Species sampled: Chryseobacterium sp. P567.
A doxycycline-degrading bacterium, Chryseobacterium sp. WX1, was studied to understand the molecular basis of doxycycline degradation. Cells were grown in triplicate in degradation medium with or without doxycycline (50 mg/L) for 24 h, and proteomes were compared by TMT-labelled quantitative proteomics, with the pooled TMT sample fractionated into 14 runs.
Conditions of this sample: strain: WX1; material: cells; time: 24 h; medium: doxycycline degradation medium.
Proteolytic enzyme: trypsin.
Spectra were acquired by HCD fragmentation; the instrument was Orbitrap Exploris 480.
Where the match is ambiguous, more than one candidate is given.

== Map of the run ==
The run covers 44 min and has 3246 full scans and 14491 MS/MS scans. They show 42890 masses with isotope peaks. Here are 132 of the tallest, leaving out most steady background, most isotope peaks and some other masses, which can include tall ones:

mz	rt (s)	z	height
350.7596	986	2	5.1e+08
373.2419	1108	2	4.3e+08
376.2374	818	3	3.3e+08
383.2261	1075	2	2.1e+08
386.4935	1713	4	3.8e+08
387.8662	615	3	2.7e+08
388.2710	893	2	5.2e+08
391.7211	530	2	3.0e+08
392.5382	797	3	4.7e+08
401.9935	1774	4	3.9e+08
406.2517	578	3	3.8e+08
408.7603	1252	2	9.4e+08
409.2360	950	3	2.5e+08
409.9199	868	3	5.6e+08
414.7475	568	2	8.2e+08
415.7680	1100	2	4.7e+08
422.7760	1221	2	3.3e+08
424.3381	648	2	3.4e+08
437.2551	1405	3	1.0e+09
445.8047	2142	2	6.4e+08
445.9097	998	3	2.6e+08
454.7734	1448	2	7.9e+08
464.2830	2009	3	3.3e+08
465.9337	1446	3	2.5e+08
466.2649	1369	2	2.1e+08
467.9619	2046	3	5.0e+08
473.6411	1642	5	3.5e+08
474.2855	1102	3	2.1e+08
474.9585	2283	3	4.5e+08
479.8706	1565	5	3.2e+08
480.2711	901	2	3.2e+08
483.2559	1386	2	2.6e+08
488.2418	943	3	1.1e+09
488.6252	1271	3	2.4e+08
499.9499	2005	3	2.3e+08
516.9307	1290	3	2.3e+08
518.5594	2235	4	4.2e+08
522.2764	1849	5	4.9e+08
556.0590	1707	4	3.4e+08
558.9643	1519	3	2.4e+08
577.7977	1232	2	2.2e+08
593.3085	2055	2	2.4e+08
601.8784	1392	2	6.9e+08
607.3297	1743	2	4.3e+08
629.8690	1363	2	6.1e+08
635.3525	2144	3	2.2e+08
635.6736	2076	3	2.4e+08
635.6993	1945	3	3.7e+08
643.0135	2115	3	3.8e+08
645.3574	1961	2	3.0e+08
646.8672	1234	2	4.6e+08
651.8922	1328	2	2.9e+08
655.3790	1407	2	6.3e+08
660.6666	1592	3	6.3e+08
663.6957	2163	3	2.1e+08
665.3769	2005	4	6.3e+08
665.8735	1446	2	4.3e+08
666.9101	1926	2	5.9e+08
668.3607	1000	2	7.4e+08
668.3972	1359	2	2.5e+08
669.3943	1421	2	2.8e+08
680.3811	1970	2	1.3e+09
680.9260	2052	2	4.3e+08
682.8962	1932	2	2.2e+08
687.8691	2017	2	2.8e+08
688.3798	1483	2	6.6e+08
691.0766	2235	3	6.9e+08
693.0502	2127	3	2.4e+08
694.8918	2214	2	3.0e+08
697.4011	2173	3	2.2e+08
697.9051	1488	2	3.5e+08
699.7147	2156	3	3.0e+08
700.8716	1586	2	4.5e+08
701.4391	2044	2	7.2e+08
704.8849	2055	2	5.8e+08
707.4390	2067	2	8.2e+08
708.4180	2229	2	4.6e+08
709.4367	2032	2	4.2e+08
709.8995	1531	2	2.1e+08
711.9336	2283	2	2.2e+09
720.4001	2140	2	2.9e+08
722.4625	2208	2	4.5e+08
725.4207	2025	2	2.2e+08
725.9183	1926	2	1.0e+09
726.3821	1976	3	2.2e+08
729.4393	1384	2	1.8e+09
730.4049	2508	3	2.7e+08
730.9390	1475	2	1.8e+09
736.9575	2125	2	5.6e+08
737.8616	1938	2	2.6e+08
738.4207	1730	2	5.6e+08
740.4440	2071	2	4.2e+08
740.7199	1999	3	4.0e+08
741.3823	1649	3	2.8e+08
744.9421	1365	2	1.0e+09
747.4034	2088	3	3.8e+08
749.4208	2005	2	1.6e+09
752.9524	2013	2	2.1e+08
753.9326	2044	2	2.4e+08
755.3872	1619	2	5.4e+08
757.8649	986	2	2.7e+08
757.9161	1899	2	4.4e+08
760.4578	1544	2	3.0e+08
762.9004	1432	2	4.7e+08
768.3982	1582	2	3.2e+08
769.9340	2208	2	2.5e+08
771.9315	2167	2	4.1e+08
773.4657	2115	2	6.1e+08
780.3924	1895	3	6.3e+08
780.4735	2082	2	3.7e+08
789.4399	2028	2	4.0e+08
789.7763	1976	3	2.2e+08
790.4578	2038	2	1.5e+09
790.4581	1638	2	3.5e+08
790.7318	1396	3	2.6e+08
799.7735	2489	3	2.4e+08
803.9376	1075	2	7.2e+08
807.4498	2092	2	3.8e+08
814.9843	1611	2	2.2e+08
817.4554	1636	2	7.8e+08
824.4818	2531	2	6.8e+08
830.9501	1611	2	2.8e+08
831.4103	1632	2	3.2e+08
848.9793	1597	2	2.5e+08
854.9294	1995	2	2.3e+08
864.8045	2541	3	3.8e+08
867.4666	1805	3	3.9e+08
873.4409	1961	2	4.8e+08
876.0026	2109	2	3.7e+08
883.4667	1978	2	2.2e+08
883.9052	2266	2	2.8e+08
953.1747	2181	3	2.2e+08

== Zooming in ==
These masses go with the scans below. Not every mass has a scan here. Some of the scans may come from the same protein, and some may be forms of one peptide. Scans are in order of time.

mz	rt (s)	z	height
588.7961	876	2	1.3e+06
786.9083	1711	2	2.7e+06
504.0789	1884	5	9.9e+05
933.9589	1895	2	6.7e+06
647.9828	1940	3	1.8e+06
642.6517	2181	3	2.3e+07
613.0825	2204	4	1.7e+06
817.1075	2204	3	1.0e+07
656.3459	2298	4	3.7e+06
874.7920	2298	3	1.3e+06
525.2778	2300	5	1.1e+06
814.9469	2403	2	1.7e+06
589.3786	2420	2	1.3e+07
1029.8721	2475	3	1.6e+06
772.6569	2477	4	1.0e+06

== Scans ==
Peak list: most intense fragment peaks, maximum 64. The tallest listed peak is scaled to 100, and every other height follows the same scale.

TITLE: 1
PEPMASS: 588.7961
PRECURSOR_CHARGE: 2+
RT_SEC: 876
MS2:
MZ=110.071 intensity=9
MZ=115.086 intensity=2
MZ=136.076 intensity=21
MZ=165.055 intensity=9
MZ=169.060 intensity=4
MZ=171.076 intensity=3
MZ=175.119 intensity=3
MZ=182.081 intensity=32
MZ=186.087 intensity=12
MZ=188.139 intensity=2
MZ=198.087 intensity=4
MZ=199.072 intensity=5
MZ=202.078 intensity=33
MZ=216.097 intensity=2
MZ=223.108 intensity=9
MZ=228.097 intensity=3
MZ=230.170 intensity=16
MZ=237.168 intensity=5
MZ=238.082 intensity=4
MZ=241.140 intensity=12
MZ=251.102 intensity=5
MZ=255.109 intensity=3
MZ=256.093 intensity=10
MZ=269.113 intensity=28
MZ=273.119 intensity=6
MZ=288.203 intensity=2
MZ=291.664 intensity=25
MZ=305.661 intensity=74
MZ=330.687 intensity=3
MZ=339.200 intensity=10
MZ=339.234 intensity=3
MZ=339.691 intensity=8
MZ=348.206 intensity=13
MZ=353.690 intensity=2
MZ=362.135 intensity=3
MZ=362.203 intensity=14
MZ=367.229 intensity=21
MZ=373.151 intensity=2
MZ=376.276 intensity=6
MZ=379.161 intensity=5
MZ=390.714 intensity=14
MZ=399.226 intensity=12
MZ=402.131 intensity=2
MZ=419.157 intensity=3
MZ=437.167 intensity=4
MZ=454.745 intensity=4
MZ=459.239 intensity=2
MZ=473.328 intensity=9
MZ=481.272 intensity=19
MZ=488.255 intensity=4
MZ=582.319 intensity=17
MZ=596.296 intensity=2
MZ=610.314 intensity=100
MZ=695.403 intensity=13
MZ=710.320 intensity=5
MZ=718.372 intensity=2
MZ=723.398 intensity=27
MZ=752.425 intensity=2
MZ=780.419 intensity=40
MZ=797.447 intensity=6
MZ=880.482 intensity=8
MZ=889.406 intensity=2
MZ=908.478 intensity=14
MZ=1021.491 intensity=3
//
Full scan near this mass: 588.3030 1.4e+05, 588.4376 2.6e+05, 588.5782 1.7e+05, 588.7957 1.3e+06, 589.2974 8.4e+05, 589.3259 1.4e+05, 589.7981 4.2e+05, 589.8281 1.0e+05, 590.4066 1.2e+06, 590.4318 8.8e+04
Interpreted peaks: 610.314 b3, 780.419 b5, 182.081 y1, 269.113 y2, 723.398 b4, 136.076 imm(Y), 367.229 b1, 481.272 b2, 582.319 a3, 230.170 intact tag, 908.478 b6, 362.203 b4(2+), 390.714 b5(2+), 695.403 a4, 186.087 internal GQ, 110.071 imm(H), 880.482 a6, 273.119 internal GQS, 251.102 y2-H2O, 379.161 y3-H2O, 454.745 b6(2+), 437.167 y4-NH3, 198.087 internal QS-H2O, 339.234 a1, 255.109 internal GQS-H2O, 216.097 internal QS, 752.425 a5, 353.690 b4-NH3(2+)
Peptide: [TMT6plex]-HNEIGQSY
How sure: high, 99%
From: Polyprenyl synthetase family protein (EG352_20840, A0A4U8W1I2, Chryseobacterium indologenes)

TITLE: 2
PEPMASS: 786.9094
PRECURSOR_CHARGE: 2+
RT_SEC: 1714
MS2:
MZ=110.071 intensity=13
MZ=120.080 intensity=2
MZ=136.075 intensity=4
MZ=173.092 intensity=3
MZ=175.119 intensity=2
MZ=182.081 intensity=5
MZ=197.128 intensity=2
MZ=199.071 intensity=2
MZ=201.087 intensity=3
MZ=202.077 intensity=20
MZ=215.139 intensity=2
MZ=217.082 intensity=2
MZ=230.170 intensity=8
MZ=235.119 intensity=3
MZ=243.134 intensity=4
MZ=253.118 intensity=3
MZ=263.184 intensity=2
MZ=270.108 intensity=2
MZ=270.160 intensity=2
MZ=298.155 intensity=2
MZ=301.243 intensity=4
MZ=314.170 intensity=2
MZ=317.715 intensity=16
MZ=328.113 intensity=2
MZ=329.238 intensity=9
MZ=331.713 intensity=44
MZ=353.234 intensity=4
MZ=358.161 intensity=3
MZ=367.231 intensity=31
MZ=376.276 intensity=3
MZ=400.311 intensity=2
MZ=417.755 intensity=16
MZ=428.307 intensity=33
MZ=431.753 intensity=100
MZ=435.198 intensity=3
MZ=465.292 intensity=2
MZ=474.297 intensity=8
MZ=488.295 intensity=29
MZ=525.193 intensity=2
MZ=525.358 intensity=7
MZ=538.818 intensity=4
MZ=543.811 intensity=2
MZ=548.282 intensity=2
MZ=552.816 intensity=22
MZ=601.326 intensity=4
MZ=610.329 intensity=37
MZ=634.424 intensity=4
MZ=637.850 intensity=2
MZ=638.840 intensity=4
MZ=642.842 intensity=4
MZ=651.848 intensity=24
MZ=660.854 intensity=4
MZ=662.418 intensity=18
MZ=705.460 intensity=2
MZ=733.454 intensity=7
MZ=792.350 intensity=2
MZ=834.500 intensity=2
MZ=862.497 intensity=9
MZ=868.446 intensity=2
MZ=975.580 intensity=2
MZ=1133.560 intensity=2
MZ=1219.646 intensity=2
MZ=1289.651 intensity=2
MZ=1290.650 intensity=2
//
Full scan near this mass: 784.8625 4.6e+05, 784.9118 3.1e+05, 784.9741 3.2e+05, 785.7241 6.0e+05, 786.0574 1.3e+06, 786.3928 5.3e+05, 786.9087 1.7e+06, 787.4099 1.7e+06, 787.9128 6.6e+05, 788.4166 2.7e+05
Interpreted peaks: 431.753 b6(2+), 610.329 b9(2+), 428.307 b2, 488.295 b7(2+), 651.848 b10-H2O(2+), 552.816 b8(2+), 662.418 b4, 110.071 imm(H), 329.238 b1, 862.497 b6, 230.170 intact tag, 733.454 b5, 525.358 b3, 182.081 y1, 660.854 b10(2+), 243.134 internal EL, 601.326 b9-H2O(2+), 136.075 imm(Y), 634.424 a4, 301.243 a1, 173.092 internal TA, 253.118 y2, 235.119 internal PH, 201.087 internal AE, 435.198 internal PHAE, 358.161 internal LED, 705.460 a5, 400.311 a2, 975.580 b7, 314.170 internal AEL, 197.128 internal VP, 199.071 internal DT-H2O, 548.282 internal PHAEL, 834.500 a6, 543.811 b8-H2O(2+), 215.139 internal EL-CO, 217.082 internal DT, 1219.646 b9
Peptide: [TMT6plex]-VVPHAELEDTAY
How sure: high, 99%
From: 1,4-dihydroxy-2-naphthoyl-CoA synthase (menB, A0A411DN19, Chryseobacterium indologenes)

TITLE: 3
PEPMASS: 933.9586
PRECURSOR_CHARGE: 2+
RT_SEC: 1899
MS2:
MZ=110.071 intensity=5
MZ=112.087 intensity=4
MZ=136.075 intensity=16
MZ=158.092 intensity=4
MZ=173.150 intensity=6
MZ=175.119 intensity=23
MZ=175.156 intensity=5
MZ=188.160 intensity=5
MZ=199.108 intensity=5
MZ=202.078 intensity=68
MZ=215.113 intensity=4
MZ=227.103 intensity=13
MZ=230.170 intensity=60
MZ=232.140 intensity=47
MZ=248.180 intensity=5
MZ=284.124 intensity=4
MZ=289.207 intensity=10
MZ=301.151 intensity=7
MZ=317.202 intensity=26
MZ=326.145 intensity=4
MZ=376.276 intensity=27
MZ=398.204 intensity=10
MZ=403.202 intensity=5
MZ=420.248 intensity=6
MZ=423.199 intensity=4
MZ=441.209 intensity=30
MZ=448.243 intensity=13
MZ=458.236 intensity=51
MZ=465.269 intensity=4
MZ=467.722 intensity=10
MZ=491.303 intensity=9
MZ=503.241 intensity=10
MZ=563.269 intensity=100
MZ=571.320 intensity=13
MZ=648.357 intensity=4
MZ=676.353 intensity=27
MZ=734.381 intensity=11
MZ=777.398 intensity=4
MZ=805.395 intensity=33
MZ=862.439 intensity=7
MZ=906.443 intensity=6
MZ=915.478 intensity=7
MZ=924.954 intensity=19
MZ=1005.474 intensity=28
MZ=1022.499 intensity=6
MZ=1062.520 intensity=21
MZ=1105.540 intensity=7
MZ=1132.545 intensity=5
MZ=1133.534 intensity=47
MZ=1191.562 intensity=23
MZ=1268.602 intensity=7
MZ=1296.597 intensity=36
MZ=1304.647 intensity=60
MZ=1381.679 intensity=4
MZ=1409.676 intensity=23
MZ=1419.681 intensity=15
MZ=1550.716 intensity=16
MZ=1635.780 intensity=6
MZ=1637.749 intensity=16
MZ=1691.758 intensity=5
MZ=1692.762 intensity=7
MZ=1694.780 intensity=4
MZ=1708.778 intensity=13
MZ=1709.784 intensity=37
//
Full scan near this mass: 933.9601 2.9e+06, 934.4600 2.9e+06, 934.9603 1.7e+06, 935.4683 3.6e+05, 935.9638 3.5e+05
Interpreted peaks: 563.269 b3, 1304.647 y11, 230.170 intact tag, 458.236 y4, 232.140 y2, 1133.534 b8, 1296.597 b9, 805.395 b5, 441.209 y4-NH3, 1005.474 b7, 676.353 b4, 317.202 b1, 1409.676 b10, 175.119 y1, 1191.562 y10, 1062.520 y9, 924.954 p-H2O(2+), 136.075 imm(Y), 1550.716 y13, 1419.681 y12, 571.320 y5, 227.103 internal PE, 448.243 b2, 734.381 y6, 289.207 a1, 862.439 y7, 1268.602 a9, 1105.540 a8, 420.248 a2, 1635.780 b12, 199.108 internal PE-CO, 777.398 a5, 112.087 imm(R-NH3), 1381.679 a10, 158.092 y1-NH3, 284.124 internal PEG, 215.113 y2-NH3, 648.357 a4
Peptide: [TMT6plex]-SMDIEEAQYLPEGR
How sure: high, 99%
From: Agmatinase (speB, A0A411DJH5, Chryseobacterium indologenes)

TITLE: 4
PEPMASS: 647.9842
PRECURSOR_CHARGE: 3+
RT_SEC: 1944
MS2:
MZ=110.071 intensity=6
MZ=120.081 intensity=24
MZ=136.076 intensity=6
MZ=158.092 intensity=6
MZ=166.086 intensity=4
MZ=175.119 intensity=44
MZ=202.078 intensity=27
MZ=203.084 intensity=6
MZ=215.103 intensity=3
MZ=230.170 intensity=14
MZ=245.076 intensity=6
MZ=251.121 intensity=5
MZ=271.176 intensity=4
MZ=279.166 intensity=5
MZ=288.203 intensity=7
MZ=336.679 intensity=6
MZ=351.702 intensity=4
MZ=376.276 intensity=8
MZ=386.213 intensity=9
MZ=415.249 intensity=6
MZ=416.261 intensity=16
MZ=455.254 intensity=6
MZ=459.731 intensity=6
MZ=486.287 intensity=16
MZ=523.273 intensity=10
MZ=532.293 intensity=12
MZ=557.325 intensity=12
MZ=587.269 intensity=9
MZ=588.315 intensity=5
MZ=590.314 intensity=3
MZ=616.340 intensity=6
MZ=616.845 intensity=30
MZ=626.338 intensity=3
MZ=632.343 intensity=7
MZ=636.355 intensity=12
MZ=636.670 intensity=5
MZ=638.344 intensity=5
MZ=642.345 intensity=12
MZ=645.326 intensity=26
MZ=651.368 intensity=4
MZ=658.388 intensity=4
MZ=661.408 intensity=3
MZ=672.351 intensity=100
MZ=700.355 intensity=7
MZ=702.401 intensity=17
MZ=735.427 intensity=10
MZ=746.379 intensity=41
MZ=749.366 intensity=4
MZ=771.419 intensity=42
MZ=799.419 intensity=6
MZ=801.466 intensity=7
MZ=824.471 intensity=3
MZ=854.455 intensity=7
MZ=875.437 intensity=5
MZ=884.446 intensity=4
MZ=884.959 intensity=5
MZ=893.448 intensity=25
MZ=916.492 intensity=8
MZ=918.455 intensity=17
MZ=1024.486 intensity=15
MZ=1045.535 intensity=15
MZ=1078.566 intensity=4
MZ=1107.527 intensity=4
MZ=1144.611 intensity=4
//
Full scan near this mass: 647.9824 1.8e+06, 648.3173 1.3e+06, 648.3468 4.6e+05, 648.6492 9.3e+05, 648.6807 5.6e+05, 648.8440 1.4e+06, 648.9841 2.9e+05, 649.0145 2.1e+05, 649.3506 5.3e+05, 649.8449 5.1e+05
Interpreted peaks: 672.351 b5, 175.119 y1, 771.419 b6, 746.379 y7, 645.326 y6, 893.448 y8, 120.081 imm(F), 918.455 b7, 416.261 y3, 486.287 b3, 1024.486 y9, 230.170 intact tag, 557.325 b4, 288.203 y2, 854.455 b7-CH4SO, 415.249 b2, 158.092 y1-NH3, 588.315 y5, 875.437 y8-H2O, 1107.527 y10-CH4SO, 271.176 y2-NH3, 215.103 internal DV
Peptide: [TMT6plex]-ANAADVM[Oxidation]MFTGGDQLR
How sure: high, 99%
From: Cyanophycinase (EU348_15955, A0A411DQF2, Chryseobacterium indologenes)

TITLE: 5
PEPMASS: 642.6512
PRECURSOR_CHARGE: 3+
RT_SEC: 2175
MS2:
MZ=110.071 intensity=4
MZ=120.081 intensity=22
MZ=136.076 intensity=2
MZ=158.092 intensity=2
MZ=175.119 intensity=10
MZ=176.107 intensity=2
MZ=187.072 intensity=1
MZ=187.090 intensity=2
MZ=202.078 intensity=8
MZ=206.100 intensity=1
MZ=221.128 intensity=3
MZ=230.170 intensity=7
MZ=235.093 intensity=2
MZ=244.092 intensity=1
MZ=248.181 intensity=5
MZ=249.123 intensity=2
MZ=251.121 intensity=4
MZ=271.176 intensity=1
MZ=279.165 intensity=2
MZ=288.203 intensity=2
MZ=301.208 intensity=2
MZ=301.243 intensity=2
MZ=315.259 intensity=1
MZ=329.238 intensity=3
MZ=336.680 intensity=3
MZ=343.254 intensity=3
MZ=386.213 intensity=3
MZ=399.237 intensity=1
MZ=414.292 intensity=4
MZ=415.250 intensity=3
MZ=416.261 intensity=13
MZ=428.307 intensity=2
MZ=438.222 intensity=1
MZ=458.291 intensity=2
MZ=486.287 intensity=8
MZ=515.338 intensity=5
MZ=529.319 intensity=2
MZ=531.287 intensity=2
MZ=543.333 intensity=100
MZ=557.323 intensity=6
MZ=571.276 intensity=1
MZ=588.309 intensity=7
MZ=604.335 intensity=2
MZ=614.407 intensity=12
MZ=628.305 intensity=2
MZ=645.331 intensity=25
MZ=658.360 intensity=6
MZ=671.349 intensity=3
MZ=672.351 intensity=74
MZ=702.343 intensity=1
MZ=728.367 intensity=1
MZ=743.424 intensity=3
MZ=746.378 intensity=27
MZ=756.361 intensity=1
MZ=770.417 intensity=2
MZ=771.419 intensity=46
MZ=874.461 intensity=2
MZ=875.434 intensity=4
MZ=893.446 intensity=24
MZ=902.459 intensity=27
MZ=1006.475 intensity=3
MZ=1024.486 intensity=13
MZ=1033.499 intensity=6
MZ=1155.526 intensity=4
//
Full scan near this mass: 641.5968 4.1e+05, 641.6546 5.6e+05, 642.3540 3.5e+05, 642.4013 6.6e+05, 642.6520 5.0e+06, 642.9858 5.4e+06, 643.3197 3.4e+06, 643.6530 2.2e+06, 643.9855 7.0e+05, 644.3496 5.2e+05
Relative to scan 4, the neutral mass is about 16.00 Da lighter. Recurring here: that scan's y1, y2, y3, y5, y6, y7, y8 and y9. Moved by the same mass: that scan's b7 to 902.459.
Interpreted peaks: 672.351 b5, 771.419 b6, 746.378 y7, 902.459 b7, 645.331 y6, 893.446 y8, 120.081 imm(F), 1024.486 y9, 416.261 y3, 175.119 y1, 486.287 b3, 230.170 intact tag, 588.309 y5, 1033.499 b8, 557.323 b4, 875.434 y8-H2O, 1155.526 y10, 415.250 b2, 743.424 a6, 1006.475 y9-H2O, 221.128 internal FT-CO, 158.092 y1-NH3, 249.123 internal FT, 874.461 a7, 628.305 y6-NH3, 288.203 y2, 301.208 b1, 458.291 a3, 531.287 y4, 271.176 y2-NH3, 728.367 y7-H2O, 187.072 internal AD, 244.092 internal DQ, 438.222 y8-H2O(2+), 399.237 y3-NH3
Peptide: [TMT6plex]-ANAADVMMFTGGDQLR
How sure: high, 99%
From: Cyanophycinase (EU348_15955, A0A411DQF2, Chryseobacterium indologenes)

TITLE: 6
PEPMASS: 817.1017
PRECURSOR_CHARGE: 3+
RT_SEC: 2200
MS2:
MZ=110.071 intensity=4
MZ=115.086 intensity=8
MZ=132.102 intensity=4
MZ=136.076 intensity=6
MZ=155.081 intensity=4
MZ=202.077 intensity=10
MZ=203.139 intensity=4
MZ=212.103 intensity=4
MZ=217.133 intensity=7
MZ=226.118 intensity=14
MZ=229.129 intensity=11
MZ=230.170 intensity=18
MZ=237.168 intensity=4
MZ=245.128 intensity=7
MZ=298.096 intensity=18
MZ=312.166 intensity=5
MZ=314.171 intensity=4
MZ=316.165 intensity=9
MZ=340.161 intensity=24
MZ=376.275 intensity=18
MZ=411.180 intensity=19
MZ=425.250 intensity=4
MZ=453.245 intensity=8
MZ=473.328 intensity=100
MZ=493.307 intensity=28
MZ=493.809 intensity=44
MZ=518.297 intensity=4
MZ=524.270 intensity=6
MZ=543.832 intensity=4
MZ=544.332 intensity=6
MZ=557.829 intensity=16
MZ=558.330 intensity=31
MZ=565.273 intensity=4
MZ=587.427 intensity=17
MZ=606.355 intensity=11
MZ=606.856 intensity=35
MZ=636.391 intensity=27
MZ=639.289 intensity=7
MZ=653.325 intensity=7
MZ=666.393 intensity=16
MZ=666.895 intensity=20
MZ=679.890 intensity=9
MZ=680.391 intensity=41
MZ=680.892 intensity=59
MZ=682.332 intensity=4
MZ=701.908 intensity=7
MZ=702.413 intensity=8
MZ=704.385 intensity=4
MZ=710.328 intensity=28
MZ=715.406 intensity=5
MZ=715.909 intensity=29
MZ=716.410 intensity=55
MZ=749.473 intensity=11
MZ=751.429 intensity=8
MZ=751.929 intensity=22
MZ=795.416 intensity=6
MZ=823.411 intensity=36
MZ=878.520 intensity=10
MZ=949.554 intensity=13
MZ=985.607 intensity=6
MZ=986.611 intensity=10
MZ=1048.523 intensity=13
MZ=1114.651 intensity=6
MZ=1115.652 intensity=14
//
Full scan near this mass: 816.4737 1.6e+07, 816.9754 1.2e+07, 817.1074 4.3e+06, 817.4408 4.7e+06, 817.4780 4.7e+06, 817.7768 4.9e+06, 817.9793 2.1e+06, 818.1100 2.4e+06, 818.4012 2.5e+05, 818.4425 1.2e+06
Interpreted peaks: 473.328 y2, 823.411 b7, 710.328 b6, 636.391 y3, 340.161 internal QPGG, 411.180 b3, 230.170 intact tag, 298.096 b2, 376.275 y1, 1048.523 b9, 949.554 y6, 749.473 y4, 878.520 y5, 453.245 internal PGGQL, 639.289 b5, 795.416 a7, 136.076 imm(Y), 237.168 y2(2+), 110.071 imm(H), 212.103 internal PGG, 565.273 internal PQPGGQ, 682.332 a6, 314.171 internal LAE
Peptide: C[Carbamidomethyl]HIIDALPQPGGQLAELYPK[TMT6plex]
How sure: fairly high, 90%
From: Ferredoxin--NADP reductase (EU348_15390, A0A411DQ48, Chryseobacterium indologenes)

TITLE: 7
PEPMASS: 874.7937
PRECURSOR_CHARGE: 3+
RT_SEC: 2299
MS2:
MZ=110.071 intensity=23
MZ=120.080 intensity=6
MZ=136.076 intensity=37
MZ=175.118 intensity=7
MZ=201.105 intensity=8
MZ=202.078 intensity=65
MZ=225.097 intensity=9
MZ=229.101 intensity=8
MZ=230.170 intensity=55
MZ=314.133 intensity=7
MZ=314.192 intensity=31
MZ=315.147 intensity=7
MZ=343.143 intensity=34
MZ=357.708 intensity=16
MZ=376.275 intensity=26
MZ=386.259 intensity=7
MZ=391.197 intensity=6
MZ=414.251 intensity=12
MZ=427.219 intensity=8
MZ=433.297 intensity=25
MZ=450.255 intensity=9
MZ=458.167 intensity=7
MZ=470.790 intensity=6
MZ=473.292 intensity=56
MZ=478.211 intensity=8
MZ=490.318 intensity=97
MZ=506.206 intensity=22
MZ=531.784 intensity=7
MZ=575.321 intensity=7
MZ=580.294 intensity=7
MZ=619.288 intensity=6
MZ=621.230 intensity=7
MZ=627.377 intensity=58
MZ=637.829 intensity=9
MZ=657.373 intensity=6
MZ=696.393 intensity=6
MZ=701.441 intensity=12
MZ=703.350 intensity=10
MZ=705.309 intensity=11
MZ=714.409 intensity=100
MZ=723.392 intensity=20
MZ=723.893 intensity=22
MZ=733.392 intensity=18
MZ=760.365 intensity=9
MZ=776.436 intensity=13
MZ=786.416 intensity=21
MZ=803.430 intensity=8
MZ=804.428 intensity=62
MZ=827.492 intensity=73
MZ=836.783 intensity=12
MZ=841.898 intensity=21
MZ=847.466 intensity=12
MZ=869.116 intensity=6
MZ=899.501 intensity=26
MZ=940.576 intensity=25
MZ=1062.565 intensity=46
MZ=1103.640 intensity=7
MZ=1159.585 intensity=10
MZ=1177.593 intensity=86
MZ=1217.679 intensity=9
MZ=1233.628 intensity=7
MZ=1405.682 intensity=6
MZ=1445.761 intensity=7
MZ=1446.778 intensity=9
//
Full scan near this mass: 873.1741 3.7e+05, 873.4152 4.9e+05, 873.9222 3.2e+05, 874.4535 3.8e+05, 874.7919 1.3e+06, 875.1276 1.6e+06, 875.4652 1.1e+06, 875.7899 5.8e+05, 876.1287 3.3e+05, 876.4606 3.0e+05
Interpreted peaks: 714.409 y5, 490.318 y3, 1177.593 b8, 827.492 y6, 627.377 y4, 473.292 b2, 230.170 intact tag, 1062.565 b7, 136.076 imm(Y), 343.143 internal PMN, 314.192 y4(2+), 899.501 b6, 376.275 y1, 433.297 y2, 940.576 y7, 110.071 imm(H), 506.206 internal PMNY, 723.893 y11(2+) isotope, 786.416 b5, 841.898 b12(2+), 723.392 y11(2+), 357.708 y5(2+), 414.251 y6(2+), 705.309 internal P[Oxidation]AELYD, 703.350 b10(2+), 1159.585 b8-H2O, 637.829 b9(2+), 450.255 b6(2+), 760.365 b11(2+), 1217.679 y9, 225.097 internal SH, 201.105 internal PM-CO, 229.101 internal PM, 427.219 internal P[Oxidation]AEL, 580.294 b8-H2O(2+), 1103.640 y8, 531.784 b7(2+), 314.133 internal P[Oxidation]AE, 458.167 internal DPMN, 1405.682 b10, 391.197 internal NYI, 619.288 internal PMNYI, 696.393 y5-H2O, 657.373 b4, 470.790 y7(2+), 869.116 p-NH3(3+)
Peptide: DK[TMT6plex]P[Oxidation]AELYDPMNYIISHGGK[TMT6plex]
How sure: high, 99%
From: a variant or close relative of Polyprenyl synthetase family protein (EG352_20840, A0A4U8W1I2, Chryseobacterium indologenes)

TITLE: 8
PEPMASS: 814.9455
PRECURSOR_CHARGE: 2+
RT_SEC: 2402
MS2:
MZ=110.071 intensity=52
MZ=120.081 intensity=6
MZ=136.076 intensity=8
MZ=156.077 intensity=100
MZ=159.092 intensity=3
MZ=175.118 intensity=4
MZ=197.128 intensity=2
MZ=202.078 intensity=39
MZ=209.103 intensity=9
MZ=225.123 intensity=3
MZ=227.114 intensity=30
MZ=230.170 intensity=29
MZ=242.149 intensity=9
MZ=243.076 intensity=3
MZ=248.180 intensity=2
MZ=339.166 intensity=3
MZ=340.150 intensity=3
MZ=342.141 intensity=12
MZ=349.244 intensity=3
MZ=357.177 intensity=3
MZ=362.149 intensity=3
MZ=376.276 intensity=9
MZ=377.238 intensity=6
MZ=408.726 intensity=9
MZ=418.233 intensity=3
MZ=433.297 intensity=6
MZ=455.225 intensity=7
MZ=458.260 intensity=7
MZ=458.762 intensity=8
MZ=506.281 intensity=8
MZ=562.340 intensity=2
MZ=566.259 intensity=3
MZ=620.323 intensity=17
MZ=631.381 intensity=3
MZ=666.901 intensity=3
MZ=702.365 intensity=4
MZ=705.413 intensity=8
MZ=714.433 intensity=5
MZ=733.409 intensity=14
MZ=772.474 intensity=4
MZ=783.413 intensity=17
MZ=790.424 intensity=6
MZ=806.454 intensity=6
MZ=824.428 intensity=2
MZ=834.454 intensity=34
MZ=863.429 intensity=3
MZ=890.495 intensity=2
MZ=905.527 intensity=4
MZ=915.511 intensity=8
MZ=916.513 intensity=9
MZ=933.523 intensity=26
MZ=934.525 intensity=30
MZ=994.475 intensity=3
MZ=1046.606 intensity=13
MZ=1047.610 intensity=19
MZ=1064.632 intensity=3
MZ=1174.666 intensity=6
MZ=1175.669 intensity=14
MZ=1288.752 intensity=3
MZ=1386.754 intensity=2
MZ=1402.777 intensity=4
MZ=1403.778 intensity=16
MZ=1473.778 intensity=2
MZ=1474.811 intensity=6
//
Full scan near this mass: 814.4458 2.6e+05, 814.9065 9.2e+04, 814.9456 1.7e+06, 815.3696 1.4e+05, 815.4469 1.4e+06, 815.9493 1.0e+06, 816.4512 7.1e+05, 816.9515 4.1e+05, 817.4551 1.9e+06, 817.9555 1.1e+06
Interpreted peaks: 156.077 y1, 110.071 imm(H), 834.454 b5, 227.114 y2, 934.525 b6 isotope, 230.170 intact tag, 933.523 b6, 620.323 b3, 733.409 b4, 1046.606 b7, 342.141 y3, 209.103 y2-H2O, 242.149 internal LQ, 506.281 b2, 705.413 a4, 915.511 b6-H2O, 455.225 y4, 1174.666 b8, 377.238 b1, 120.081 imm(F), 905.527 a6, 1402.777 b10, 566.259 y5-NH3, 339.166 internal ENL-H2O, 357.177 internal ENL, 349.244 a1
Peptide: [TMT6plex]-FENLTVLQLDAH
How sure: high, 99%
From: Agmatinase (speB, A0A411DJH5, Chryseobacterium indologenes)

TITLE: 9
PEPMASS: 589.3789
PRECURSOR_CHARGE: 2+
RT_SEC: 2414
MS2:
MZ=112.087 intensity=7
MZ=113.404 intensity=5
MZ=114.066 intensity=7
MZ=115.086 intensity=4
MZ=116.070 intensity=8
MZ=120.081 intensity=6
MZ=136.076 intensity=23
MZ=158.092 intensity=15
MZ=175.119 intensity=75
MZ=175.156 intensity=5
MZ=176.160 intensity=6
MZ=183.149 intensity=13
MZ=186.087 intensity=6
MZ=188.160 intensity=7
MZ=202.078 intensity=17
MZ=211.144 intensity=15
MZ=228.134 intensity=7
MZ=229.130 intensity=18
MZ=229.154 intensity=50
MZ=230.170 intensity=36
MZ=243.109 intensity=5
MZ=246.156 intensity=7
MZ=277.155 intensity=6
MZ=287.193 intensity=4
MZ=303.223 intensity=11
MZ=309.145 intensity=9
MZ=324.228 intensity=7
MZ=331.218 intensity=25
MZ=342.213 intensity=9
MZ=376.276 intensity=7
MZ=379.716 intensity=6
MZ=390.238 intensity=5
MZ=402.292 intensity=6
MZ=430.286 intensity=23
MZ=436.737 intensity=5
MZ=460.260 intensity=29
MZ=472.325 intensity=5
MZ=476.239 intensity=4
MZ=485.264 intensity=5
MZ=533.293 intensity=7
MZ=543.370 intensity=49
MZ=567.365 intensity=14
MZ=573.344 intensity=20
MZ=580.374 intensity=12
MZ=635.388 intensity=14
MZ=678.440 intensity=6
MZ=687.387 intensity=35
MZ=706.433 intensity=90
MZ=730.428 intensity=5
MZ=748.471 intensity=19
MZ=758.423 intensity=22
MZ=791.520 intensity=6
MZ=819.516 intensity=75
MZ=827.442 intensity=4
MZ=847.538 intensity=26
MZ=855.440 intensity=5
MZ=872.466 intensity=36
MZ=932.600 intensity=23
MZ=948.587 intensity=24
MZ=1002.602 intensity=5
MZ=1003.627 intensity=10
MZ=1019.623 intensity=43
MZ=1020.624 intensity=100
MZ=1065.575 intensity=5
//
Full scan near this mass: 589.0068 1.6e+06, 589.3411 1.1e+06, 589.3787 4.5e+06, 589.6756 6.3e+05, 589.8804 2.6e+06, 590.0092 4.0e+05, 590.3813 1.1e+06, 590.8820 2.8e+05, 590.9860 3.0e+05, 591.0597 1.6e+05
Interpreted peaks: 706.433 b4, 175.119 y1, 819.516 b5, 543.370 b3, 230.170 intact tag, 847.538 y7, 331.218 b1, 136.076 imm(Y), 430.286 b2, 932.600 b6, 748.471 y6, 229.130 y2-NH3, 158.092 y1-NH3, 635.388 y5, 580.374 p-H2O(2+), 303.223 a1, 342.213 y3-NH3, 112.087 imm(R-NH3), 246.156 y2, 402.292 a2, 277.155 internal LY, 791.520 a5, 678.440 a4, 472.325 y4, 390.238 internal LYL
Peptide: [TMT6plex]-TVLYLLAR
How sure: high, 99%
From: Polyprenyl synthetase family protein (EG352_20840, A0A4U8W1I2, Chryseobacterium indologenes)

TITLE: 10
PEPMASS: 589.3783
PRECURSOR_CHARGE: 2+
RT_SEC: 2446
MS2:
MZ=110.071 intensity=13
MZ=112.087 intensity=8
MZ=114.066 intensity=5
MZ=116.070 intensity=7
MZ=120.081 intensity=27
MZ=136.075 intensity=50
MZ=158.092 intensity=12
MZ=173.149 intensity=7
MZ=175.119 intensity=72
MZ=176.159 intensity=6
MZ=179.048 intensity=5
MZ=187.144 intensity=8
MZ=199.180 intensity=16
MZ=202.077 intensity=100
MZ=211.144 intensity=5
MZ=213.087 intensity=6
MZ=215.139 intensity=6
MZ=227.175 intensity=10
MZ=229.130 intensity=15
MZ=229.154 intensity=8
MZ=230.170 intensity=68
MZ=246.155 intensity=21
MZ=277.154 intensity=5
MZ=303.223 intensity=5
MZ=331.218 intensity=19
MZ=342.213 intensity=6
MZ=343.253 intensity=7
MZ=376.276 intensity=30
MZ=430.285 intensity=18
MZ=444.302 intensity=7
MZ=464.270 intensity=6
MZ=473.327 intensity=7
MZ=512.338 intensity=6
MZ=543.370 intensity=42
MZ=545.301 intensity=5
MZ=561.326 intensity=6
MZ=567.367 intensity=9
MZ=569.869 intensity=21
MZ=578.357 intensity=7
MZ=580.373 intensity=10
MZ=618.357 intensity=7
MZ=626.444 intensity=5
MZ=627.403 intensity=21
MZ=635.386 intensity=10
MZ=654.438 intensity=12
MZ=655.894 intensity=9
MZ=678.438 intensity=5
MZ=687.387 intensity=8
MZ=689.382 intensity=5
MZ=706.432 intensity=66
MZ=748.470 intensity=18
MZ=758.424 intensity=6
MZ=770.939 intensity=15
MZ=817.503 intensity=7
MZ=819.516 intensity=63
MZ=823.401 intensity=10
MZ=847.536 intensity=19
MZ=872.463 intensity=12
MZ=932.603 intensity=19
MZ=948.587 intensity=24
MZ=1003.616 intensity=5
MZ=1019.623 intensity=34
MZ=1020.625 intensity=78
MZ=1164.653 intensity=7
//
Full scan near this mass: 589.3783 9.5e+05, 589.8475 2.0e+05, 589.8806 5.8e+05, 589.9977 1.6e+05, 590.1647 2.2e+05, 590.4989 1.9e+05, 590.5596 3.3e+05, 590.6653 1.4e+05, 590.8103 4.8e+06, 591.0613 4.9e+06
The same precursor as scan 9. Recurring here: scan 9's b4, b5, b6, y1, y2, y5, y6 and y7.
Interpreted peaks: 175.119 y1, 230.170 intact tag, 706.432 b4, 819.516 b5, 136.075 imm(Y), 543.370 b3, 246.155 y2, 847.536 y7, 932.603 b6, 331.218 b1, 430.285 b2, 748.470 y6, 199.180 internal LL-CO, 229.130 y2-NH3, 158.092 y1-NH3, 635.386 y5, 227.175 internal LL, 580.373 p-H2O(2+), 112.087 imm(R-NH3), 618.357 y5-NH3, 342.213 y3-NH3, 678.438 a4, 303.223 a1, 277.154 internal LY
Peptide: [TMT6plex]-TVLYLLAR
How sure: high, 99%
From: Polyprenyl synthetase family protein (EG352_20840, A0A4U8W1I2, Chryseobacterium indologenes)

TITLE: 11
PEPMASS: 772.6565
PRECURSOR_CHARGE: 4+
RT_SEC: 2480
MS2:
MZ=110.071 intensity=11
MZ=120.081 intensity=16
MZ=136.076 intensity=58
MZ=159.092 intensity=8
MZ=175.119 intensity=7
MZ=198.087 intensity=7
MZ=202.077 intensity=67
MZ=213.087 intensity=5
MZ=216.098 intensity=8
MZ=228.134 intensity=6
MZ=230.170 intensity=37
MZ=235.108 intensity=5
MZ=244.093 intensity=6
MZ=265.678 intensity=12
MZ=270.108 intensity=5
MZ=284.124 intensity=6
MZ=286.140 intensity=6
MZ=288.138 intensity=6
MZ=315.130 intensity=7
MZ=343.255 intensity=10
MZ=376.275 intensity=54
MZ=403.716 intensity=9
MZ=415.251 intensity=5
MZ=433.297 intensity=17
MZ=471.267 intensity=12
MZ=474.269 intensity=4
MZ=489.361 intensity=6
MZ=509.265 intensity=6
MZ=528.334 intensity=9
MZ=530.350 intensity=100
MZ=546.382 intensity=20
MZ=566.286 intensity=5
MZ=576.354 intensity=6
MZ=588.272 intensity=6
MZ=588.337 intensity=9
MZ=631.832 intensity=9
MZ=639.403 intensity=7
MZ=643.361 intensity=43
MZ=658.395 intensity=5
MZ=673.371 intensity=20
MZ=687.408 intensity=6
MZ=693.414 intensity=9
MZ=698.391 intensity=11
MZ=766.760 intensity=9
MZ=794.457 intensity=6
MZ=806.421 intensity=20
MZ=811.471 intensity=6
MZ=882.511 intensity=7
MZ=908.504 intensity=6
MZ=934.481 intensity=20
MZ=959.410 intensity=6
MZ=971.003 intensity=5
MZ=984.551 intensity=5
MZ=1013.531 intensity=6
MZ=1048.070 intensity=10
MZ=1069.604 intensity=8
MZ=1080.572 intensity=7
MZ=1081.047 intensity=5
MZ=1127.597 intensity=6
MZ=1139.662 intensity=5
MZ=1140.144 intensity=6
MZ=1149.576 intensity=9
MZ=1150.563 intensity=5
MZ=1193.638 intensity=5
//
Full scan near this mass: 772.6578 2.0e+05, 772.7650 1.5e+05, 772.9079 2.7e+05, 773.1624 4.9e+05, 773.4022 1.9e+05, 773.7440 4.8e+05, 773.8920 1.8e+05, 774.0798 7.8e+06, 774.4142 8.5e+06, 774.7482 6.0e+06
Interpreted peaks: 530.350 y3, 136.076 imm(Y), 376.275 y1, 643.361 b4, 230.170 intact tag, 934.481 b6, 806.421 b5, 433.297 y2, 265.678 y3(2+), 528.334 b3, 1149.576 b8, 693.414 y4, 216.098 internal TN, 198.087 internal TN-H2O, 228.134 internal NI, 794.457 y5, 286.140 internal IDG, 908.504 y6, 415.251 b2, 235.108 internal YA, 1193.638 y9
Peptide: [TMT6plex]-NALDYQTNIDGIYAIGDINTYPGK[TMT6plex]
How sure: high, 99%
From: Ferredoxin--NADP reductase (EU348_15390, A0A411DQ48, Chryseobacterium indologenes)

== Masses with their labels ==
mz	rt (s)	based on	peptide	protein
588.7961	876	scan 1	[TMT6plex]-HNEIGQSY	Polyprenyl synthetase family protein (A0A4U8W1I2)
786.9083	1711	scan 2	[TMT6plex]-VVPHAELEDTAY	menB
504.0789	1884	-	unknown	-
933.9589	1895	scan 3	[TMT6plex]-SMDIEEAQYLPEGR	speB
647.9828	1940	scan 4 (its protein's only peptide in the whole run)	[TMT6plex]-ANAADVM[Oxidation]MFTGGDQLR	Cyanophycinase (A0A411DQF2) (rests on one peptide)
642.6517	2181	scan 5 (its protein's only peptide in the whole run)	[TMT6plex]-ANAADVMMFTGGDQLR	Cyanophycinase (A0A411DQF2) (rests on one peptide)
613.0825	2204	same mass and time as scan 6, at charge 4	C[Carbamidomethyl]HIIDALPQPGGQLAELYPK[TMT6plex]	Ferredoxin--NADP reductase (A0A411DQ48)
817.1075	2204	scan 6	C[Carbamidomethyl]HIIDALPQPGGQLAELYPK[TMT6plex]	Ferredoxin--NADP reductase (A0A411DQ48)
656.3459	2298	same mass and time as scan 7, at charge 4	DK[TMT6plex]P[Oxidation]AELYDPMNYIISHGGK[TMT6plex]	a variant or close relative of Polyprenyl synthetase family protein (A0A4U8W1I2)
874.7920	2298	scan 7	DK[TMT6plex]P[Oxidation]AELYDPMNYIISHGGK[TMT6plex]	a variant or close relative of Polyprenyl synthetase family protein (A0A4U8W1I2)
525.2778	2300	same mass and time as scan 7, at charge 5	DK[TMT6plex]P[Oxidation]AELYDPMNYIISHGGK[TMT6plex]	a variant or close relative of Polyprenyl synthetase family protein (A0A4U8W1I2)
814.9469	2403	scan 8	[TMT6plex]-FENLTVLQLDAH	speB
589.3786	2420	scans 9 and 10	[TMT6plex]-TVLYLLAR	Polyprenyl synthetase family protein (A0A4U8W1I2)
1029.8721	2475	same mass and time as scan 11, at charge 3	[TMT6plex]-NALDYQTNIDGIYAIGDINTYPGK[TMT6plex]	Ferredoxin--NADP reductase (A0A411DQ48)
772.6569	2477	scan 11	[TMT6plex]-NALDYQTNIDGIYAIGDINTYPGK[TMT6plex]	Ferredoxin--NADP reductase (A0A411DQ48)

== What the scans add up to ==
- Scans 1, 7, 9 and 10: 3 peptides of Polyprenyl synthetase family protein (EG352_20840, A0A4U8W1I2, Chryseobacterium indologenes) or of its close relatives.
- Scans 3 and 8: 2 peptides of Agmatinase (speB, A0A411DJH5, Chryseobacterium indologenes). These scans cover residues 121-132 and 166-179 of its 285 residues.
- Scans 6 and 11: 2 peptides of Ferredoxin--NADP reductase (EU348_15390, A0A411DQ48, Chryseobacterium indologenes). These scans cover residues 29-48 and 271-294 of its 351 residues.